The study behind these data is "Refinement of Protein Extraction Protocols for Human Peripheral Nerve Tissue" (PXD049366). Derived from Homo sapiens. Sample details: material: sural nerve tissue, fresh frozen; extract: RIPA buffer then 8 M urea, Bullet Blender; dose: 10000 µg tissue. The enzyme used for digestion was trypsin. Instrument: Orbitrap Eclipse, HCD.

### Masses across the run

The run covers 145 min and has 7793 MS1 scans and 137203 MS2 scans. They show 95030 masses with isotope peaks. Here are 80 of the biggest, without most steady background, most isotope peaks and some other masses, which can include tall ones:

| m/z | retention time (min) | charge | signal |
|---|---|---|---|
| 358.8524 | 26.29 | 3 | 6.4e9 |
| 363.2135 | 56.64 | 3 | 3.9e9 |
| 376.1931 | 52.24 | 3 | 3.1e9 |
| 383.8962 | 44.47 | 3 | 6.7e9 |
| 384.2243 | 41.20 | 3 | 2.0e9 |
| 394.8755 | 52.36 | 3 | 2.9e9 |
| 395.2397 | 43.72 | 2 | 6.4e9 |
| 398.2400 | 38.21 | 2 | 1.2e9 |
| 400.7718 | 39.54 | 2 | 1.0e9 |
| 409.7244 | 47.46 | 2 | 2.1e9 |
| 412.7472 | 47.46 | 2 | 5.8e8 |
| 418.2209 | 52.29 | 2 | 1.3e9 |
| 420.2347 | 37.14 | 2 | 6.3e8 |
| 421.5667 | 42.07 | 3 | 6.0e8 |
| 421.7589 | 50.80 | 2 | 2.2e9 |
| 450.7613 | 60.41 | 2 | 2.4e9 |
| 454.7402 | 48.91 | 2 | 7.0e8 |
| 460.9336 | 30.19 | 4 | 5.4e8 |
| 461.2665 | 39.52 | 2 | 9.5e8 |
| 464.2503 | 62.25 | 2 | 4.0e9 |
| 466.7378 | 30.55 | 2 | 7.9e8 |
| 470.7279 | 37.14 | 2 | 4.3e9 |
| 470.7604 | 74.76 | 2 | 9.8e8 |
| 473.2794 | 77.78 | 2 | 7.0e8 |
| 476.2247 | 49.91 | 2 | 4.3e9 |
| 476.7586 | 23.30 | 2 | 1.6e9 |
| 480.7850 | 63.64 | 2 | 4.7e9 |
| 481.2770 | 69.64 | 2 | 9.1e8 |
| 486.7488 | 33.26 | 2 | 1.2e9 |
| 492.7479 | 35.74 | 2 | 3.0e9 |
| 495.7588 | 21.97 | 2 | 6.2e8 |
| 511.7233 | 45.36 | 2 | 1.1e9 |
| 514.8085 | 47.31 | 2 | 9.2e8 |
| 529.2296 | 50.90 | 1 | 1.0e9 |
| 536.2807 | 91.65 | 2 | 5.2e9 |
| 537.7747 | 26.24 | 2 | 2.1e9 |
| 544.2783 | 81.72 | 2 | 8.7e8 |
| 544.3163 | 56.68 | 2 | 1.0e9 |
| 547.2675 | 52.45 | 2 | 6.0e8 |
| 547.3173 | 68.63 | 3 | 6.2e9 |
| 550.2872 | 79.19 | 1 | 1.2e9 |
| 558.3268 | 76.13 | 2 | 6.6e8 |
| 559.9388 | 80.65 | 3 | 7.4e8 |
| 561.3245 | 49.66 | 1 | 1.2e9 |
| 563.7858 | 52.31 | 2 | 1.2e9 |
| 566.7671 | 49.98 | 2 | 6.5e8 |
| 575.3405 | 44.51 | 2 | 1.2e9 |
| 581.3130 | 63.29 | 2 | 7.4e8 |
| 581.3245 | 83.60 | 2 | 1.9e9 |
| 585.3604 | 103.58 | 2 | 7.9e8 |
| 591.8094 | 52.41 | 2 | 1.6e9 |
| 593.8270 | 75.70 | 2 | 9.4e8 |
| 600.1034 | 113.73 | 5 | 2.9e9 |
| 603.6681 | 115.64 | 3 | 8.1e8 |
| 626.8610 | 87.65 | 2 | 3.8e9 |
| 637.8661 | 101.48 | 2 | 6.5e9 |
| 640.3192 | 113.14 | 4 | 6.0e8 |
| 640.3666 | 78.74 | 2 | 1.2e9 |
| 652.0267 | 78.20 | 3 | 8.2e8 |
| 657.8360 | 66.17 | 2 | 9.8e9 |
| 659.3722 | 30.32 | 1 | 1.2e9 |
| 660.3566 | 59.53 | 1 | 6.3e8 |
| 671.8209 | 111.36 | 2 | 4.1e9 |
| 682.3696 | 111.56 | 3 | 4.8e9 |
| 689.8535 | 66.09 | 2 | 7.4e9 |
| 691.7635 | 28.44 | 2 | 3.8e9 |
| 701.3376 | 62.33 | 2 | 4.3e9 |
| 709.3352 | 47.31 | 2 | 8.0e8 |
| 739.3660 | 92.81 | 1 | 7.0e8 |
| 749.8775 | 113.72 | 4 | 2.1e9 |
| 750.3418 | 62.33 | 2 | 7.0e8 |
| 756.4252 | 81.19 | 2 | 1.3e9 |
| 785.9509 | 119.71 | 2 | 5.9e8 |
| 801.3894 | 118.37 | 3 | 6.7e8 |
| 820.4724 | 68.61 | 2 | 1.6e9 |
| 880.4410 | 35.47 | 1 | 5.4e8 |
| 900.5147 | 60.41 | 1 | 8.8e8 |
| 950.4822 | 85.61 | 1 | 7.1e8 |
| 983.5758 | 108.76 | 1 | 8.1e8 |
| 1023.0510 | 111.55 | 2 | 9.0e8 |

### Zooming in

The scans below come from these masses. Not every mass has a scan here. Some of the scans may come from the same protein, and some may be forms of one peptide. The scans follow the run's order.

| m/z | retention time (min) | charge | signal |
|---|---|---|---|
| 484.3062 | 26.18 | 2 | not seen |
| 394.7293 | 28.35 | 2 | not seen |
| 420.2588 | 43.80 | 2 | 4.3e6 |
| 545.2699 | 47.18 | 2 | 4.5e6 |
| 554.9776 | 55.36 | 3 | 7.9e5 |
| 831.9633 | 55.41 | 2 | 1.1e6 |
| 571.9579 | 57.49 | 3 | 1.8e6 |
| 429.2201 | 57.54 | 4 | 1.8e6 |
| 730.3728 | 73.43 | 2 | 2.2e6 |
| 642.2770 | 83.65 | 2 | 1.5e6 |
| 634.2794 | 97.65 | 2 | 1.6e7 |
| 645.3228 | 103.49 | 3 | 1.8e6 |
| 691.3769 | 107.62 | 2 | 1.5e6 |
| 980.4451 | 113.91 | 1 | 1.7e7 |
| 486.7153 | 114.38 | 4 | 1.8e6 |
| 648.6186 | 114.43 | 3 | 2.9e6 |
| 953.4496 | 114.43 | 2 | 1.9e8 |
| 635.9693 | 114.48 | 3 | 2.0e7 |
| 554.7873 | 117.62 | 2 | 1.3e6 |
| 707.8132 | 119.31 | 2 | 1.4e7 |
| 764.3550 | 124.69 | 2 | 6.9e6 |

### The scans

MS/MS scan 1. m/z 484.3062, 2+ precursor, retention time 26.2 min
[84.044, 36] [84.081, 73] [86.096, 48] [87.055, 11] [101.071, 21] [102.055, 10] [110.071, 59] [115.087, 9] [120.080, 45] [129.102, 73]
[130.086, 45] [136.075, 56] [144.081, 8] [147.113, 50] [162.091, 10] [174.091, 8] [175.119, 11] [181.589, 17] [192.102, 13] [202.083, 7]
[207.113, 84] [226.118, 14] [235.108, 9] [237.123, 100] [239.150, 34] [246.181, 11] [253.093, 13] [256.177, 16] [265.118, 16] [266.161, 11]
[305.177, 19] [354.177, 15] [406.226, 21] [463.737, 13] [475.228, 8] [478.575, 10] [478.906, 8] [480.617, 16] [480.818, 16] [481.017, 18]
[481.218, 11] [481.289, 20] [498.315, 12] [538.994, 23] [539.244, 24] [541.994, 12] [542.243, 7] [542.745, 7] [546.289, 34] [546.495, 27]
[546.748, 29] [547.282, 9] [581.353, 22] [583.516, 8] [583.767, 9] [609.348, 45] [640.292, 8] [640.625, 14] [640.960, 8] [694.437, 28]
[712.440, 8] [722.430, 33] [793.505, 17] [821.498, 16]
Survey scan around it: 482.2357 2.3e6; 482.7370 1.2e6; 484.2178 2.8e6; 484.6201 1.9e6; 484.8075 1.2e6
Ion assignments:
84.081  immonium K-NH3
129.102  y1-H2O
147.113  y1
86.096  immonium L/I
130.086  y1-NH3
609.348  b5
84.044  immonium Q-NH3
239.150  b2-NH3
722.430  b6
694.437  a6
581.353  a5
101.071  immonium Q
481.289  b4
305.177  b5++
793.505  a7
256.177  b2
821.498  b7
354.177  int(PQQ)
246.181  y2
712.440  y6
Best candidate: VRPQQLVK
P(correct): 0.95
Protein: Inter-alpha-trypsin inhibitor heavy chain H4 (ITIH4, Q14624)

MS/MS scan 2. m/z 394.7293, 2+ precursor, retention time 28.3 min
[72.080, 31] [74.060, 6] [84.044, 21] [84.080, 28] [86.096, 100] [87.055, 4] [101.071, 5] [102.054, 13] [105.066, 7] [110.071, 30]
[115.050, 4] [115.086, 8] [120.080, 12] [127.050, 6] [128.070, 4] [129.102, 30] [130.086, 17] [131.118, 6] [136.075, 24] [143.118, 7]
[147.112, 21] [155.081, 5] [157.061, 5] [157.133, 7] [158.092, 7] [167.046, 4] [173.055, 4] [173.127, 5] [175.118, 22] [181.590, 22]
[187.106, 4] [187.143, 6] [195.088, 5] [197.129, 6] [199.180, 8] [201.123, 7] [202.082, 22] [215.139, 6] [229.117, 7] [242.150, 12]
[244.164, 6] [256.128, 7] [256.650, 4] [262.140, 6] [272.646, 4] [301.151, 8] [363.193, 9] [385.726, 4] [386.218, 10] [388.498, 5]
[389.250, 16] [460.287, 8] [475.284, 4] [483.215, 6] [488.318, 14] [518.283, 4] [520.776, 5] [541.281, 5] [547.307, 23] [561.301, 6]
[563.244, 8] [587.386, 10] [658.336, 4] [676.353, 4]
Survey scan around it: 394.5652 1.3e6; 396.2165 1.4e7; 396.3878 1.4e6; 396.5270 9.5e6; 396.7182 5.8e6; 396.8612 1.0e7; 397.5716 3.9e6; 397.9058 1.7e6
Ion assignments:
86.096  immonium L/I
129.102  y1-H2O
84.080  immonium K-NH3
547.307  y5
147.112  y1
84.044  immonium Q-NH3
130.086  y1-NH3
242.150  b2
386.218  parent-NH3++
74.060  immonium T
262.140  y2
101.071  immonium Q
658.336  y6-NH3
385.726  parent-H2O++
Best candidate: LQAITDK
P(correct): 0.95
Protein: Palmdelphin (PALMD, Q9NP74)
Probable co-eluting peptide: SNVVITR (2+), giving y1 175.118, b2 202.082, b3 301.151, y3 389.250, y4 488.318, y5 587.386

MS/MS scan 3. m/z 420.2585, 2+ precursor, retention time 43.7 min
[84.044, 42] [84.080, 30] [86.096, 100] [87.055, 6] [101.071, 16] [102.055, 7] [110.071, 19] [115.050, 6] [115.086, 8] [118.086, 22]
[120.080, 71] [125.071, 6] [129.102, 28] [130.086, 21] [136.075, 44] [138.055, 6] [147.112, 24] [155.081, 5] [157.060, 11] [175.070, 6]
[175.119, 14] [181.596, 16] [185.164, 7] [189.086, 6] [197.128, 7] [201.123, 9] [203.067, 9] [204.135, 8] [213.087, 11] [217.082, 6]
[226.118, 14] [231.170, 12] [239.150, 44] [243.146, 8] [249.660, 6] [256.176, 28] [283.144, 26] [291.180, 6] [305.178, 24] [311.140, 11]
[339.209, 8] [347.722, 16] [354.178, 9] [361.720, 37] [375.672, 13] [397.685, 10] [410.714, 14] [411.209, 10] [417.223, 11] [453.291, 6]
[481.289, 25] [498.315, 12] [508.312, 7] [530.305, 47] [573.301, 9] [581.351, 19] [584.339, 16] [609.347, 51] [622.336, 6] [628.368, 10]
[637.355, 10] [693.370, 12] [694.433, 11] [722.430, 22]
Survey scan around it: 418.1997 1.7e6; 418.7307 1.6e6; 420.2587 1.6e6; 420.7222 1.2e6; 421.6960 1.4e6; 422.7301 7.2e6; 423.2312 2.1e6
Relative to scan 1, the neutral mass is about 128.10 Da lighter. The peaks in common include scan 1's b2, b4, b5, b5++ and b6. Shifted by that mass: that scan's y2 to 118.086 (y1 here), y6 to 584.339 (y5 here).
Ion assignments:
86.096  immonium L/I
609.347  b5
239.150  b2-NH3
84.044  immonium Q-NH3
361.720  b6++
256.176  b2
481.289  b4
305.178  b5++
722.430  b6
118.086  y1
581.351  a5
584.339  y5
101.071  immonium Q
231.170  y2
694.433  a6
354.178  int(PQQ)
453.291  a4
Best candidate: VRPQQLV
P(correct): 0.70
Protein: Inter-alpha-trypsin inhibitor heavy chain H4 (ITIH4, Q14624), if the peptide is right

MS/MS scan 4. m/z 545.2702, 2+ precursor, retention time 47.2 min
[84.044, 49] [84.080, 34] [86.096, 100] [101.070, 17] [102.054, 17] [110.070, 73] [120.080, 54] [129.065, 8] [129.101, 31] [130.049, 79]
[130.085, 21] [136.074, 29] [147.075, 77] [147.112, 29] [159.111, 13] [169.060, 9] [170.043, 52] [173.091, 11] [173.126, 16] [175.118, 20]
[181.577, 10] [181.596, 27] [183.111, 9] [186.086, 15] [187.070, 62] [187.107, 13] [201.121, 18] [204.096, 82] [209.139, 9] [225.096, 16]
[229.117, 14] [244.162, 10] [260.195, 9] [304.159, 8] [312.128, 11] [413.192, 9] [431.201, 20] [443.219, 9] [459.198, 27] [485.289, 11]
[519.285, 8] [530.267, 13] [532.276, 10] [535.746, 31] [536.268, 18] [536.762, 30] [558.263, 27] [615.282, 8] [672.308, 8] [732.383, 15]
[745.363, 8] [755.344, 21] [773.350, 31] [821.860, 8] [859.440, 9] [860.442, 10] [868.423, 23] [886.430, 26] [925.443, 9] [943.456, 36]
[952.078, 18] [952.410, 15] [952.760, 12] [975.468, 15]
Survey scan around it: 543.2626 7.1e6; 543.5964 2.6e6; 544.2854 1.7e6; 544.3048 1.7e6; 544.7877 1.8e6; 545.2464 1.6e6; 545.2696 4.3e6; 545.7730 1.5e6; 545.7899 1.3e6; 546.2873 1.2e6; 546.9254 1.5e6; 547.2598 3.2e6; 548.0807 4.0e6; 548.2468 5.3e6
Ion assignments:
86.096  immonium L/I
204.096  y2
130.049  y1-NH3
147.075  y1
110.070  immonium H
187.070  y2-NH3
120.080  immonium F
84.044  immonium Q-NH3
943.456  b10
773.350  b8
459.198  b4
558.263  b5
886.430  b9
868.423  b9-H2O
755.344  b8-H2O
431.201  a4
101.070  immonium Q
225.096  int(SH)
186.086  y2-H2O
530.267  a5
312.128  int(SSH)
925.443  b10-H2O
615.282  b6
129.065  y1-H2O
672.308  b7
Best candidate: FSSHVGGTLGQ
P(correct): 0.99
Protein: Inter-alpha-trypsin inhibitor heavy chain H4 (ITIH4, Q14624)

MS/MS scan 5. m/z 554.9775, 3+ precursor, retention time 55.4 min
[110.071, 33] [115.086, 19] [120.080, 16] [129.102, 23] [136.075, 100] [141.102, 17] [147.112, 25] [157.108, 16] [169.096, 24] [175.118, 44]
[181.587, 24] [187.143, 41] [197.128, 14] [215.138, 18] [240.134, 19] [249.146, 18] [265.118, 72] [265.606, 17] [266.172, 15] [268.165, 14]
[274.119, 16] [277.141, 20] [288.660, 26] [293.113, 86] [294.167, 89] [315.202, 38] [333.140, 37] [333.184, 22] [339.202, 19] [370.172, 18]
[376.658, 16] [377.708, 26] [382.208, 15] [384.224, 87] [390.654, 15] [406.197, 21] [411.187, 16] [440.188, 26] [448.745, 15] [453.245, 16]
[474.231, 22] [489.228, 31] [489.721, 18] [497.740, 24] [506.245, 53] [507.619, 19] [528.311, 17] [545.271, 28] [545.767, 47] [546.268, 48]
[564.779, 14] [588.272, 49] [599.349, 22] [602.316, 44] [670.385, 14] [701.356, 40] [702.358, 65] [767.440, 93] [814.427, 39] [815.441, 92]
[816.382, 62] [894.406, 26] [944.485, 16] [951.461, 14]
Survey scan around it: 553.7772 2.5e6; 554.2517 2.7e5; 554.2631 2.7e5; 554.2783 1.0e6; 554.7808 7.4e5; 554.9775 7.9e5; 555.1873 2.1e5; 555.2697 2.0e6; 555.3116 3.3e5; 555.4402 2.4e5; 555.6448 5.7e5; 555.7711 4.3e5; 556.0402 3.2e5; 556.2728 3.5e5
Ion assignments:
767.440  y9
384.224  y9++
315.202  y3
147.112  y1
129.102  y1-H2O
599.349  y7
240.134  b3
115.086  a2
507.619  y18+++
339.202  b4
528.311  y6
670.385  y8
Best candidate: AAPVAAATTAAPAAAAAPAK
P(correct): 0.90
Protein: Large ribosomal subunit protein uL10 (RPLP0, P05388)

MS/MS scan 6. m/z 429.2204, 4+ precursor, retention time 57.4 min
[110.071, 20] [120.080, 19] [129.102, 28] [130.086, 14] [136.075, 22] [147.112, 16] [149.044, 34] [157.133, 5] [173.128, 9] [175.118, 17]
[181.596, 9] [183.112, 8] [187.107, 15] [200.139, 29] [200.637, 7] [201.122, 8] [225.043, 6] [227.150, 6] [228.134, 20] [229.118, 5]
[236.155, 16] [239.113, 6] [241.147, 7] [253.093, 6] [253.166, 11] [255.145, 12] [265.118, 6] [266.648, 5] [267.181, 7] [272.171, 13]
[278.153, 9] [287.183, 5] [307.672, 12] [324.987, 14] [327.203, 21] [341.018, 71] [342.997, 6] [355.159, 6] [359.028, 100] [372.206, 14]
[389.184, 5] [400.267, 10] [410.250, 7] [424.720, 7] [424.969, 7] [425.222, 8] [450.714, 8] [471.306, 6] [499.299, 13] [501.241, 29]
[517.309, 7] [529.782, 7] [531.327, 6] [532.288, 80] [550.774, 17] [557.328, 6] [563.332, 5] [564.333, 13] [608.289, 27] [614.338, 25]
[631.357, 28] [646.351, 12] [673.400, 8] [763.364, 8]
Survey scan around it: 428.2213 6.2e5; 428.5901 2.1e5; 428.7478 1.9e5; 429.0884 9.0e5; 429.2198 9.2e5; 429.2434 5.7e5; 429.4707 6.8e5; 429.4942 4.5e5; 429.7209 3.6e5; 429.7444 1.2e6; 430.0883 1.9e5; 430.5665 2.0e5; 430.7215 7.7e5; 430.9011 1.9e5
Ion assignments:
501.241  y8++
129.102  y1-H2O
608.289  y10++
110.071  immonium H
550.774  y9++
147.112  y1
130.086  y1-NH3
499.299  b5
253.166  b2-NH3
278.153  y2
425.222  parent-NH3++++ M+1
763.364  y6
450.714  y7++
424.720  parent-H2O++++
424.969  parent-NH3++++
410.250  b4-H2O
241.147  b5-H2O++
471.306  a5
389.184  y3-H2O
Best candidate: LRGTADVTHDLQEMK
P(correct): 0.99
Protein: Solute carrier family 2, facilitated glucose transporter member 1 (SLC2A1, P11166)

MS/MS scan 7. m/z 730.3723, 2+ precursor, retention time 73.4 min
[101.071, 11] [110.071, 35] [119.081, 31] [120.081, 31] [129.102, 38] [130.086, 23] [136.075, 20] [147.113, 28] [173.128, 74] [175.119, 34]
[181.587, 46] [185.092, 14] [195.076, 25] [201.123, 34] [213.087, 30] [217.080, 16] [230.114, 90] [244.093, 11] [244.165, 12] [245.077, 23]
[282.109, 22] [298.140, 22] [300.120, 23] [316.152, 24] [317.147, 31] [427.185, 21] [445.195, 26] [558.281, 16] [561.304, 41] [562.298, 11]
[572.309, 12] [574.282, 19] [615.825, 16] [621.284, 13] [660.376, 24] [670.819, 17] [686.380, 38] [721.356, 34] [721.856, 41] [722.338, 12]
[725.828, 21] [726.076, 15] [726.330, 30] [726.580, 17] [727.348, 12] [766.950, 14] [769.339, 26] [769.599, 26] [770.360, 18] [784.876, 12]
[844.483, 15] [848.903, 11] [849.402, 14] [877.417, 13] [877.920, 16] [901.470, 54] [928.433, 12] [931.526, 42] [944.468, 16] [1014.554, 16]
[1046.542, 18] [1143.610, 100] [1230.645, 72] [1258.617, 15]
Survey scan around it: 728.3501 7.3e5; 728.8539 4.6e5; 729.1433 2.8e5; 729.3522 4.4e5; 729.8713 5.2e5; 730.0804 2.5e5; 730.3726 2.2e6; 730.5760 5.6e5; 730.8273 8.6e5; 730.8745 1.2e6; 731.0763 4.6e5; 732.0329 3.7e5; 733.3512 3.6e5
Ion assignments:
1143.610  y11
230.114  b2
1230.645  y12
931.526  y9
561.304  y5
721.856  parent-NH3++
175.119  y1
317.147  b3
213.087  b2-NH3
316.152  int(DSL)
660.376  y6
300.120  b3-NH3
298.140  int(DSL-H2O)
1046.542  y10
615.825  y12++
844.483  y8
572.309  y11++
101.071  immonium Q
Best candidate: TQSPDSLAVSLGER
P(correct): 0.99
Protein: Immunoglobulin kappa variable 4-1 (IGKV4-1, P06312)

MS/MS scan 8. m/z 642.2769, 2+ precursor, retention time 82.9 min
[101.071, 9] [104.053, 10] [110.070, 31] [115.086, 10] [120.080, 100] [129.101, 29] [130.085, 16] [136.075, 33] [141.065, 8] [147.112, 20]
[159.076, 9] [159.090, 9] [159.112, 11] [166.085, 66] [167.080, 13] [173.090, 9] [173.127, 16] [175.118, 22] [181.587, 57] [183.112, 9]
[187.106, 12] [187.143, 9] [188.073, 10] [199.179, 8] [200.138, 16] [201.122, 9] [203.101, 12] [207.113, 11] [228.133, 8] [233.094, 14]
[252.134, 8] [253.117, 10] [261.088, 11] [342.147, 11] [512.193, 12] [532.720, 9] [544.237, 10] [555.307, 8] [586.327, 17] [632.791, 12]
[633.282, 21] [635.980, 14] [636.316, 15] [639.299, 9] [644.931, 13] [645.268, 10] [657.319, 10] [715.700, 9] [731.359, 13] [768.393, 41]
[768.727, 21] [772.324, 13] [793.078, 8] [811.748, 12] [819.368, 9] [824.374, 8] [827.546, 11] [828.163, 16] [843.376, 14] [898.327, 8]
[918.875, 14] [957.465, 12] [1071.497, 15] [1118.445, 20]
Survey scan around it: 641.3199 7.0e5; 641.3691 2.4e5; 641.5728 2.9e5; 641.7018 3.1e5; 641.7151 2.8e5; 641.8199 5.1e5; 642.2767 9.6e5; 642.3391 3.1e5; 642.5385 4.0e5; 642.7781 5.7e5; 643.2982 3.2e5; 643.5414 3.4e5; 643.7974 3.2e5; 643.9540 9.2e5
Ion assignments:
120.080  immonium F
166.085  y1
1118.445  b11
203.101  b2
512.193  y5
342.147  int(PPM(ox))
657.319  b6
253.117  y2
104.053  immonium M
544.237  b5
639.299  b6-H2O
Best candidate: TTPPM(ox)LDSDGSF
P(correct): 0.55
Alternatives: TTP(ox)PMLDSDGSF - 0.25; TTPP(ox)MLDSDGSF - 0.20
Localization is not certain.
Protein: Immunoglobulin heavy constant gamma 2 (IGHG2, P01859) (or a close relative)

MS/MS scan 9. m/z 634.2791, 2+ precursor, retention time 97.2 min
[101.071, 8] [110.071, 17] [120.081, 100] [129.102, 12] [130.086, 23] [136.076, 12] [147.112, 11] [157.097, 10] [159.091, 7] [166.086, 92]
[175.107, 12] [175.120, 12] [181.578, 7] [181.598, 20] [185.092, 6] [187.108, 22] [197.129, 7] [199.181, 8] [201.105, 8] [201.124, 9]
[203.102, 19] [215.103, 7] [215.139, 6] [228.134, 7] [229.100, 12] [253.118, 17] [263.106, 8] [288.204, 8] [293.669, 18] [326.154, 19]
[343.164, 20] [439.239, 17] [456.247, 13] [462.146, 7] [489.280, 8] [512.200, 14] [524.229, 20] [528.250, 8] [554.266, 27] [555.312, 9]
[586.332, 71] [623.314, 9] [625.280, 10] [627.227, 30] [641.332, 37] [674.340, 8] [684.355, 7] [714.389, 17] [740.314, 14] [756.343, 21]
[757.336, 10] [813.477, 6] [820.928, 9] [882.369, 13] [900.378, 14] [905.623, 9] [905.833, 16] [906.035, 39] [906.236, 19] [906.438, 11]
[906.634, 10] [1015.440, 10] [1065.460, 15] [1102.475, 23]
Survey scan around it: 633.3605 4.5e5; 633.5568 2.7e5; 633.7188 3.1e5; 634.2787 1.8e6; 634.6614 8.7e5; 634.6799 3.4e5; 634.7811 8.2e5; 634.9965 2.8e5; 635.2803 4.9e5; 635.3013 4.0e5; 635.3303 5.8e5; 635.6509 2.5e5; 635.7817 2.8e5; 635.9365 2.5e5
Ion assignments:
120.081  immonium F
166.086  y1
641.332  b6
627.227  y6
554.266  int(PPMLD)
1102.475  b11
203.102  b2
326.154  int(PPM)
439.239  int(PPML)
253.118  y2
1065.460  y10
512.200  y5
740.314  y7
175.107  a2
1015.440  b10
625.280  parent-H2O++
528.250  b5
185.092  b2-H2O
Best candidate: TTPPMLDSDGSF
P(correct): 0.99
Protein: Immunoglobulin heavy constant gamma 2 (IGHG2, P01859) (or a close relative)

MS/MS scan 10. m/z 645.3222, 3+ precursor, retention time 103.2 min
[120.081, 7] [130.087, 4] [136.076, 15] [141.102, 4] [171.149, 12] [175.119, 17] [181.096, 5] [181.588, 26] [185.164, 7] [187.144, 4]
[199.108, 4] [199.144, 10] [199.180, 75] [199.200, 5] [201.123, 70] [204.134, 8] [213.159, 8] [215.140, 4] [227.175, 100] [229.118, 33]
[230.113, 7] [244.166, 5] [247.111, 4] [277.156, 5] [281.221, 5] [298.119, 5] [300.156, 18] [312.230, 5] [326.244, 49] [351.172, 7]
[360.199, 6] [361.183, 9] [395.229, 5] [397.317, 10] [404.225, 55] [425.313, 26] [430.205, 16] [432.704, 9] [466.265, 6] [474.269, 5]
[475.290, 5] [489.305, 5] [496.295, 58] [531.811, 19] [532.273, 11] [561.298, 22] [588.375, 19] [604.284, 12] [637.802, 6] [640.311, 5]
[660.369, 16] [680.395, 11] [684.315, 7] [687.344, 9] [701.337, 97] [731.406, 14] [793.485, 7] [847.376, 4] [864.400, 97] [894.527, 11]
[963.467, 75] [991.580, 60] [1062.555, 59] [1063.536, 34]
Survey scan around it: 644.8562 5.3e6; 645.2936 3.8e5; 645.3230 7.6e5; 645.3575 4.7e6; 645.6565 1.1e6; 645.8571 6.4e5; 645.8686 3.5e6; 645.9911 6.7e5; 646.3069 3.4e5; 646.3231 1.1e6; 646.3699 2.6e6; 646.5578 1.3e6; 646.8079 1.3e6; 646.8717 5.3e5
Relative to scan 7, this peptide measures about 474.21 Da heavier. Shared peaks include scan 7's y1, y5 and y6.
Ion assignments:
201.123  a2
229.118  b2
561.298  y5
175.119  y1
660.369  y6
731.406  y7
361.183  y3
466.265  y9++
474.269  y4
181.096  y3++
Best candidate: DIVM(ox)TQSPDSLAVSLGER
P(correct): 0.70
Alternatives: DIVMTQSP(ox)DSLAVSLGER - 0.20
Localization is not certain.
Protein: Immunoglobulin kappa variable 4-1 (IGKV4-1, P06312)

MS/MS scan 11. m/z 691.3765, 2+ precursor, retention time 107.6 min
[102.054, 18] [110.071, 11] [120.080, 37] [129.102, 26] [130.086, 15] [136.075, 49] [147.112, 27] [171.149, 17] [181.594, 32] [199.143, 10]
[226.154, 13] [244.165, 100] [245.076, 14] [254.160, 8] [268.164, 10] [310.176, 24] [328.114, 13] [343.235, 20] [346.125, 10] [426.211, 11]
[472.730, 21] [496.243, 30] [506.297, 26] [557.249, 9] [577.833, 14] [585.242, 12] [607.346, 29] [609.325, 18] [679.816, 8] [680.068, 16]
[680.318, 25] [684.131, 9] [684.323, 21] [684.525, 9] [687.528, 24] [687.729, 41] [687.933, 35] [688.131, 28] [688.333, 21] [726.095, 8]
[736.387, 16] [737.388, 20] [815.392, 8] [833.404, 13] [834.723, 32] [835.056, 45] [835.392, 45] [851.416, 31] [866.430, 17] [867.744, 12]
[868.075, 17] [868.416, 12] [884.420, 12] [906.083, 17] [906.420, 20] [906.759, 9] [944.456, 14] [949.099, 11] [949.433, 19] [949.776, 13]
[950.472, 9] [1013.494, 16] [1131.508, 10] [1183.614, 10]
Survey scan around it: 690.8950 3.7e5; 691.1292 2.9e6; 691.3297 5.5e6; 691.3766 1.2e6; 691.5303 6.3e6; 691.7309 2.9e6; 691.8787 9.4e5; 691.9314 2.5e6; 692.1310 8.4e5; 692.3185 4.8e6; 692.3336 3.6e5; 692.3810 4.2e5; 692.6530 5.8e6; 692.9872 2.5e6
Ion assignments:
684.323  y5
171.149  a2
866.430  y7-H2O
884.420  y7
585.242  y4
110.071  immonium H
199.143  b2
268.164  b3-H2O
1183.614  y10
Best candidate: VVSVLTVVHQDW
P(correct): 0.50
Protein: Immunoglobulin heavy constant gamma 2 (IGHG2, P01859), if the peptide is right

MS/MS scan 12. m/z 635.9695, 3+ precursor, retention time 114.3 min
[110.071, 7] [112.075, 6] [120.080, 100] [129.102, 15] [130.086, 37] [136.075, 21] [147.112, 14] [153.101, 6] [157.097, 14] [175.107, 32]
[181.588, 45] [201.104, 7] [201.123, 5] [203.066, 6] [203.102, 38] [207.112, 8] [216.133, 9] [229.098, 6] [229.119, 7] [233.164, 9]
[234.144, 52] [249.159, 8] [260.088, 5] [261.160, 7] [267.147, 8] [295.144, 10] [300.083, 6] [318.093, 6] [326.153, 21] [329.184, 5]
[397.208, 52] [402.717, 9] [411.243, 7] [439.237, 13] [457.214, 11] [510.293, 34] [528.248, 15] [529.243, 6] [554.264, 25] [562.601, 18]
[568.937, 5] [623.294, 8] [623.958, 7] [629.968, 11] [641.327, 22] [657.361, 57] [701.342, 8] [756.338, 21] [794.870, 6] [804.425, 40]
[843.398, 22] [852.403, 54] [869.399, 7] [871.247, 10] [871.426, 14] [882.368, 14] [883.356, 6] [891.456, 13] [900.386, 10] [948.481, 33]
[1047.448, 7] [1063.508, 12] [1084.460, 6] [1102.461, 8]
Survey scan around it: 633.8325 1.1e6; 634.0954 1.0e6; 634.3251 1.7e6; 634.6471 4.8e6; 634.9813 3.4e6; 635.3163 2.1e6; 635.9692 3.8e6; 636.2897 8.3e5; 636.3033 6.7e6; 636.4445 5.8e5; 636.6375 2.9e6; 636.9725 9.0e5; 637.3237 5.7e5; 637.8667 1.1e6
Relative to scan 9, this peptide measures about 638.34 Da heavier. The peaks in common include that scan's b2, b5, b6 and b11. Moved by the same mass: that scan's y1 to 804.425 (y6 here), y2 to 891.456 (y7 here).
Ion assignments:
120.080  immonium F
657.361  y5
852.403  y15++
397.208  b4
234.144  y2
804.425  y6
203.102  b2
130.086  y1-NH3
510.293  y4
948.481  y8
175.107  a2
554.264  int(PPMLD)
843.398  b8
641.327  b6
326.153  int(PPM)
136.075  immonium Y
528.248  b5
129.102  y1-H2O
147.112  y1
891.456  y7
439.237  int(PPML)
1063.508  y9
629.968  parent-H2O+++
457.214  int(PMLD)
295.144  int(FF)
233.164  int(FL-CO)
402.717  y6++
216.133  y2-H2O
1102.461  b11
267.147  int(FF-CO)
229.119  int(LD)
201.104  int(PM-CO)
261.160  int(FL)
229.098  int(PM)
203.066  int(DS)
318.093  int(DSD)
794.870  y14-H2O++
1084.460  b11-H2O
300.083  int(DSD-H2O)
329.184  y5++
260.088  int(SDG)
201.123  int(LD-CO)
Best candidate: TTPPMLDSDGSFFLYSK
P(correct): 0.99
Protein: Immunoglobulin heavy constant gamma 2 (IGHG2, P01859) (or a close relative)

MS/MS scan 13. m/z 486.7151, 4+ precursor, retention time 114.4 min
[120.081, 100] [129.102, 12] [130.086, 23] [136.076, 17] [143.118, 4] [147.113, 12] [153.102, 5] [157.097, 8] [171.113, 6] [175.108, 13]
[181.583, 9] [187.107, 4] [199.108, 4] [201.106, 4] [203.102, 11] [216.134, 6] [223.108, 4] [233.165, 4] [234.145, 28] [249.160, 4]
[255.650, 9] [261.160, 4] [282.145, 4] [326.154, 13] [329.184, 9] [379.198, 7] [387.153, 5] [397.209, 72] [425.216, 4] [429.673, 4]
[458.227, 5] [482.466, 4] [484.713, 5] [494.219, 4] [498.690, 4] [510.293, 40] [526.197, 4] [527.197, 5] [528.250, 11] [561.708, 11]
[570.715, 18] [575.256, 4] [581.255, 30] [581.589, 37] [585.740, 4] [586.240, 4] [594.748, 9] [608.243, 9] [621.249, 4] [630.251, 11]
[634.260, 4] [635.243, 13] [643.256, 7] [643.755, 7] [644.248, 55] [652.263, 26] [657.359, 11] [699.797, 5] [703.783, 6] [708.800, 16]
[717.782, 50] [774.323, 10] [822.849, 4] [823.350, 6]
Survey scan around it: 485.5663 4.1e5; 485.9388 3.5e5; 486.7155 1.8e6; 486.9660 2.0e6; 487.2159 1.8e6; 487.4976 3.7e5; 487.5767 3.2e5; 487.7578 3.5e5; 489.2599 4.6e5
Against scan 12, the neutral mass is about 37.94 Da heavier. Recurring here: that scan's b2, b4, b5, y1, y2, y4, y5 and y5++.
Ion assignments:
120.081  immonium F
397.209  b4
510.293  y4
234.145  y2
652.263  y11++
130.086  y1-NH3
136.076  immonium Y
708.800  y12++
326.154  int(PPM)
175.108  a2
147.113  y1
129.102  y1-H2O
203.102  b2
528.250  b5
657.359  y5
774.323  y13++
594.748  y10++
329.184  y5++
255.650  y4++
643.755  y11-H2O++ M+1
643.256  y11-H2O++
379.198  b4-H2O
216.134  y2-H2O
823.350  y14++ M+1
699.797  y12-H2O++
199.108  y3++
586.240  y10-NH3++
282.145  b3-H2O
585.740  y10-H2O++
261.160  int(FL)
822.849  y14++
233.165  int(FL-CO)
Best candidate: TTPPMLDSDGSFFLYSK, carrying a calcium ion in place of two protons (+37.947 Da) at an undetermined site
P(correct): 0.90
Protein: Immunoglobulin heavy constant gamma 2 (IGHG2, P01859) (or a close relative)

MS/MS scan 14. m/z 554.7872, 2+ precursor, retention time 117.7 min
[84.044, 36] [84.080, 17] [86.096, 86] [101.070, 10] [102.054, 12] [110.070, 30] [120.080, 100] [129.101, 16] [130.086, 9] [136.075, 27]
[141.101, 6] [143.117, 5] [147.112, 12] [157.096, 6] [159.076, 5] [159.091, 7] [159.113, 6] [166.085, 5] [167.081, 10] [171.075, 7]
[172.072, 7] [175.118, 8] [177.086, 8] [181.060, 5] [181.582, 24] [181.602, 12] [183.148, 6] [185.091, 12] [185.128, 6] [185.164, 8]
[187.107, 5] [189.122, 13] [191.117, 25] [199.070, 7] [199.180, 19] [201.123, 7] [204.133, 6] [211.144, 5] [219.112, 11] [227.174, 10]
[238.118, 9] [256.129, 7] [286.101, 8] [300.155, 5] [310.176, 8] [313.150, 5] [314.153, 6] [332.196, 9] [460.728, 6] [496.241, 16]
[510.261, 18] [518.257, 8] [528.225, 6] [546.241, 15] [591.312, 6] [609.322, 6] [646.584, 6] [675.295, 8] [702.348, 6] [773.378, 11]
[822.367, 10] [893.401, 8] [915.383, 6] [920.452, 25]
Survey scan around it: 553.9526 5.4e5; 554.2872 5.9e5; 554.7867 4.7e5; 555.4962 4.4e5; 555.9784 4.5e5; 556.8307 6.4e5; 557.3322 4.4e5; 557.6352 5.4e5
Ion assignments:
120.080  immonium F
86.096  immonium L/I
920.452  b9
191.117  a2
189.122  y2
219.112  b2
773.378  b8
332.196  b3
238.118  int(PSA-H2O)
518.257  b5
256.129  int(PSA)
591.312  y6
702.348  b7
300.155  int(LAD)
Best candidate: AFLADPSAFVA
P(correct): 0.75
Protein: Large ribosomal subunit protein uL10 (RPLP0, P05388) (or a close relative), if the peptide is right

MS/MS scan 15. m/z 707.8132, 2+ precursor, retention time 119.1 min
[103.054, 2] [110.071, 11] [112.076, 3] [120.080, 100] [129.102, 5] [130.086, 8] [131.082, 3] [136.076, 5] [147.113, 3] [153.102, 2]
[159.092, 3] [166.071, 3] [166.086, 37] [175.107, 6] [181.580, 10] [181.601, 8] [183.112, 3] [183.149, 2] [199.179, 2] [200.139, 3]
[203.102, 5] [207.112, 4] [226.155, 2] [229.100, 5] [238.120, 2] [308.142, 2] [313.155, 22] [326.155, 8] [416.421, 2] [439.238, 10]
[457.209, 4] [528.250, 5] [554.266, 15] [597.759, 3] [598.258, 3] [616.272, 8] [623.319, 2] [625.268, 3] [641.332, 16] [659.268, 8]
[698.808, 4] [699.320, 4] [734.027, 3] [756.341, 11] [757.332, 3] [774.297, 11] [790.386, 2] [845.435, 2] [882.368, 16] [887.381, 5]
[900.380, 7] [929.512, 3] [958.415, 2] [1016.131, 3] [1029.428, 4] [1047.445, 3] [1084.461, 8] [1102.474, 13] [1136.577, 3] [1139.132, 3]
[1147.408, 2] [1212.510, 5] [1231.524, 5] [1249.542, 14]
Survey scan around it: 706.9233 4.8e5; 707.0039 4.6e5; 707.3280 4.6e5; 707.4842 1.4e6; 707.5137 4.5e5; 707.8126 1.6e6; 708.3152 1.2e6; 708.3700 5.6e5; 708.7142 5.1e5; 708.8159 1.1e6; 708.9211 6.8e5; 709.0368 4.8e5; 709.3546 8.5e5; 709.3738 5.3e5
Against scan 9, this peptide measures about 147.07 Da heavier. Shared peaks include that scan's b2, b5, b6, b11 and y1. Shifted by that mass: scan 9's y5 to 659.268 (y6 here), y6 to 774.297 (y7 here), y7 to 887.381 (y8 here), y10 to 1212.510 (y11 here).
Ion assignments:
120.080  immonium F
166.086  y1
313.155  y2
641.332  b6
554.266  int(PPMLD)
1249.542  b12
1102.474  b11
774.297  y7
439.238  int(PPML)
1084.461  b11-H2O
326.155  int(PPM)
659.268  y6
175.107  a2
528.250  b5
203.102  b2
1212.510  y11
887.381  y8
229.100  int(PM)
1231.524  b12-H2O
698.808  parent-H2O++
457.209  y4
623.319  b6-H2O
958.415  b9
Best candidate: TTPPMLDSDGSFF
P(correct): 0.99
Protein: Immunoglobulin heavy constant gamma 2 (IGHG2, P01859) (or a close relative)

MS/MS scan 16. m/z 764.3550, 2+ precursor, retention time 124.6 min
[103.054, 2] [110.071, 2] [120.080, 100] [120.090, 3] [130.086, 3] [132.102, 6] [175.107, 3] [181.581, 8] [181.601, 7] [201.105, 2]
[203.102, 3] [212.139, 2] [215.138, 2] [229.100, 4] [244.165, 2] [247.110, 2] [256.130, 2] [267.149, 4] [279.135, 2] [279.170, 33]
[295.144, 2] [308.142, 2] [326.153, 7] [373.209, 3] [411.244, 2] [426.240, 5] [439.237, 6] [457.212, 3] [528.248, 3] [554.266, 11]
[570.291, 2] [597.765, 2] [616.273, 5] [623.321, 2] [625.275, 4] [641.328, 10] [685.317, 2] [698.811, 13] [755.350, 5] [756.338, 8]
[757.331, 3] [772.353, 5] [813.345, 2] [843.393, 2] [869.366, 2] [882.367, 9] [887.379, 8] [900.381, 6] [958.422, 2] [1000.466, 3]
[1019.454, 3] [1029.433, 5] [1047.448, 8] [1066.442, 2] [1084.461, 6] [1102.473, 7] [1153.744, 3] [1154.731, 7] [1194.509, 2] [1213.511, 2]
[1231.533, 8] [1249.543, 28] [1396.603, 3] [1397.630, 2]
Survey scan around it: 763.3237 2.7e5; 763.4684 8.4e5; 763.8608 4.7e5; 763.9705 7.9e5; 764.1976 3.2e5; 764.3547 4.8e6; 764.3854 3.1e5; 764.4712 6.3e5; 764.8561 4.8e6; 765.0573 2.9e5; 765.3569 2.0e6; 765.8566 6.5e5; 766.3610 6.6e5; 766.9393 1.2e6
Compared with scan 15, this peptide measures about 113.08 Da heavier. The peaks in common include scan 15's b2, b5, b6, b9, b11 and b12. Moved by the same mass: that scan's y1 to 279.170 (y2 here), y2 to 426.240 (y3 here), y4 to 570.291 (y5 here), y6 to 772.353 (y7 here), y7 to 887.379 (y8 here).
Ion assignments:
120.080  immonium F
279.170  y2
1249.543  b12
554.266  int(PPMLD)
641.328  b6
1231.533  b12-H2O
887.379  y8
326.153  int(PPM)
1102.473  b11
1084.461  b11-H2O
439.237  int(PPML)
132.102  y1
755.350  parent-H2O++
426.240  y3
772.353  y7
267.149  int(FF-CO)
229.100  int(PM)
203.102  b2
175.107  a2
1000.466  y9
457.212  int(PMLD)
528.248  b5
1396.603  b13
869.366  y8-H2O
295.144  int(FF)
201.105  int(PM-CO)
843.393  b8
623.321  b6-H2O
685.317  y6
570.291  y5
958.422  b9
Best candidate: TTPPMLDSDGSFFL
P(correct): 0.99
Protein: Immunoglobulin heavy constant gamma 2 (IGHG2, P01859) (or a close relative)

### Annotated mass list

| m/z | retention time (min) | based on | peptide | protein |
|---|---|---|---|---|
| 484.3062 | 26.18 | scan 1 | VRPQQLVK | ITIH4 |
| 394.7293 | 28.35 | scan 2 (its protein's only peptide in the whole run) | LQAITDK | PALMD (rests on one peptide) |
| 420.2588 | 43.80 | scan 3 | VRPQQLV (uncertain) | ITIH4, if the peptide is right |
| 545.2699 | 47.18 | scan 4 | FSSHVGGTLGQ | ITIH4 |
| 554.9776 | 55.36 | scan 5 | AAPVAAATTAAPAAAAAPAK | RPLP0 |
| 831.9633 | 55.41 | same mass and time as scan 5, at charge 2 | AAPVAAATTAAPAAAAAPAK | RPLP0 |
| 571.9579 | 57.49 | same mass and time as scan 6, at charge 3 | LRGTADVTHDLQEMK | SLC2A1 |
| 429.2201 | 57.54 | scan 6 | LRGTADVTHDLQEMK | SLC2A1 |
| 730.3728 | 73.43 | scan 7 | TQSPDSLAVSLGER | IGKV4-1 |
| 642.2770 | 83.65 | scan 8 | TTPPM(ox)LDSDGSF (site uncertain) | IGHG2 (or a close relative) |
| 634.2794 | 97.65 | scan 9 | TTPPMLDSDGSF | IGHG2 (or a close relative) |
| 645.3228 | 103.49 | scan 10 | DIVM(ox)TQSPDSLAVSLGER (site uncertain) | IGKV4-1 |
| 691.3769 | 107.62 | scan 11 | VVSVLTVVHQDW (uncertain) | IGHG2, if the peptide is right |
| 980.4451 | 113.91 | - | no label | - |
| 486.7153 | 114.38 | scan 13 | TTPPMLDSDGSFFLYSK with a calcium ion in place of two protons (+37.947 Da) (unlocalised) | IGHG2 (or a close relative) |
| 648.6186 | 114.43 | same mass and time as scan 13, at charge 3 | TTPPMLDSDGSFFLYSK with a calcium ion in place of two protons (+37.947 Da); the site is not settled | IGHG2 (or a close relative) |
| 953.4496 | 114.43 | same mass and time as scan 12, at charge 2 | TTPPMLDSDGSFFLYSK | IGHG2 (or a close relative) |
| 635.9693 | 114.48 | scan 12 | TTPPMLDSDGSFFLYSK | IGHG2 (or a close relative) |
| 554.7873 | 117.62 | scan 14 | AFLADPSAFVA (uncertain) | RPLP0 (or a close relative), if the peptide is right |
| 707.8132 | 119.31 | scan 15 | TTPPMLDSDGSFF | IGHG2 (or a close relative) |
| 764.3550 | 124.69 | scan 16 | TTPPMLDSDGSFFL | IGHG2 (or a close relative) |

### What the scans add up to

- Scans 1 and 4: 2 peptides of Inter-alpha-trypsin inhibitor heavy chain H4 (ITIH4, Q14624). These scans cover residues 163-170 and 867-877 of its 930 residues. Scan 3 may belong here too.
- Scans 7 and 10: 2 peptides of Immunoglobulin kappa variable 4-1 (IGKV4-1, P06312). These scans cover residues 21-38 of its 121 residues.
- Scans 8, 9, 12, 13, 15 and 16: 4 peptides of Immunoglobulin heavy constant gamma 2 (IGHG2, P01859). These scans cover residues 272-288 of its 395 residues. Each could also come from a close relative. Scan 11 may belong here too.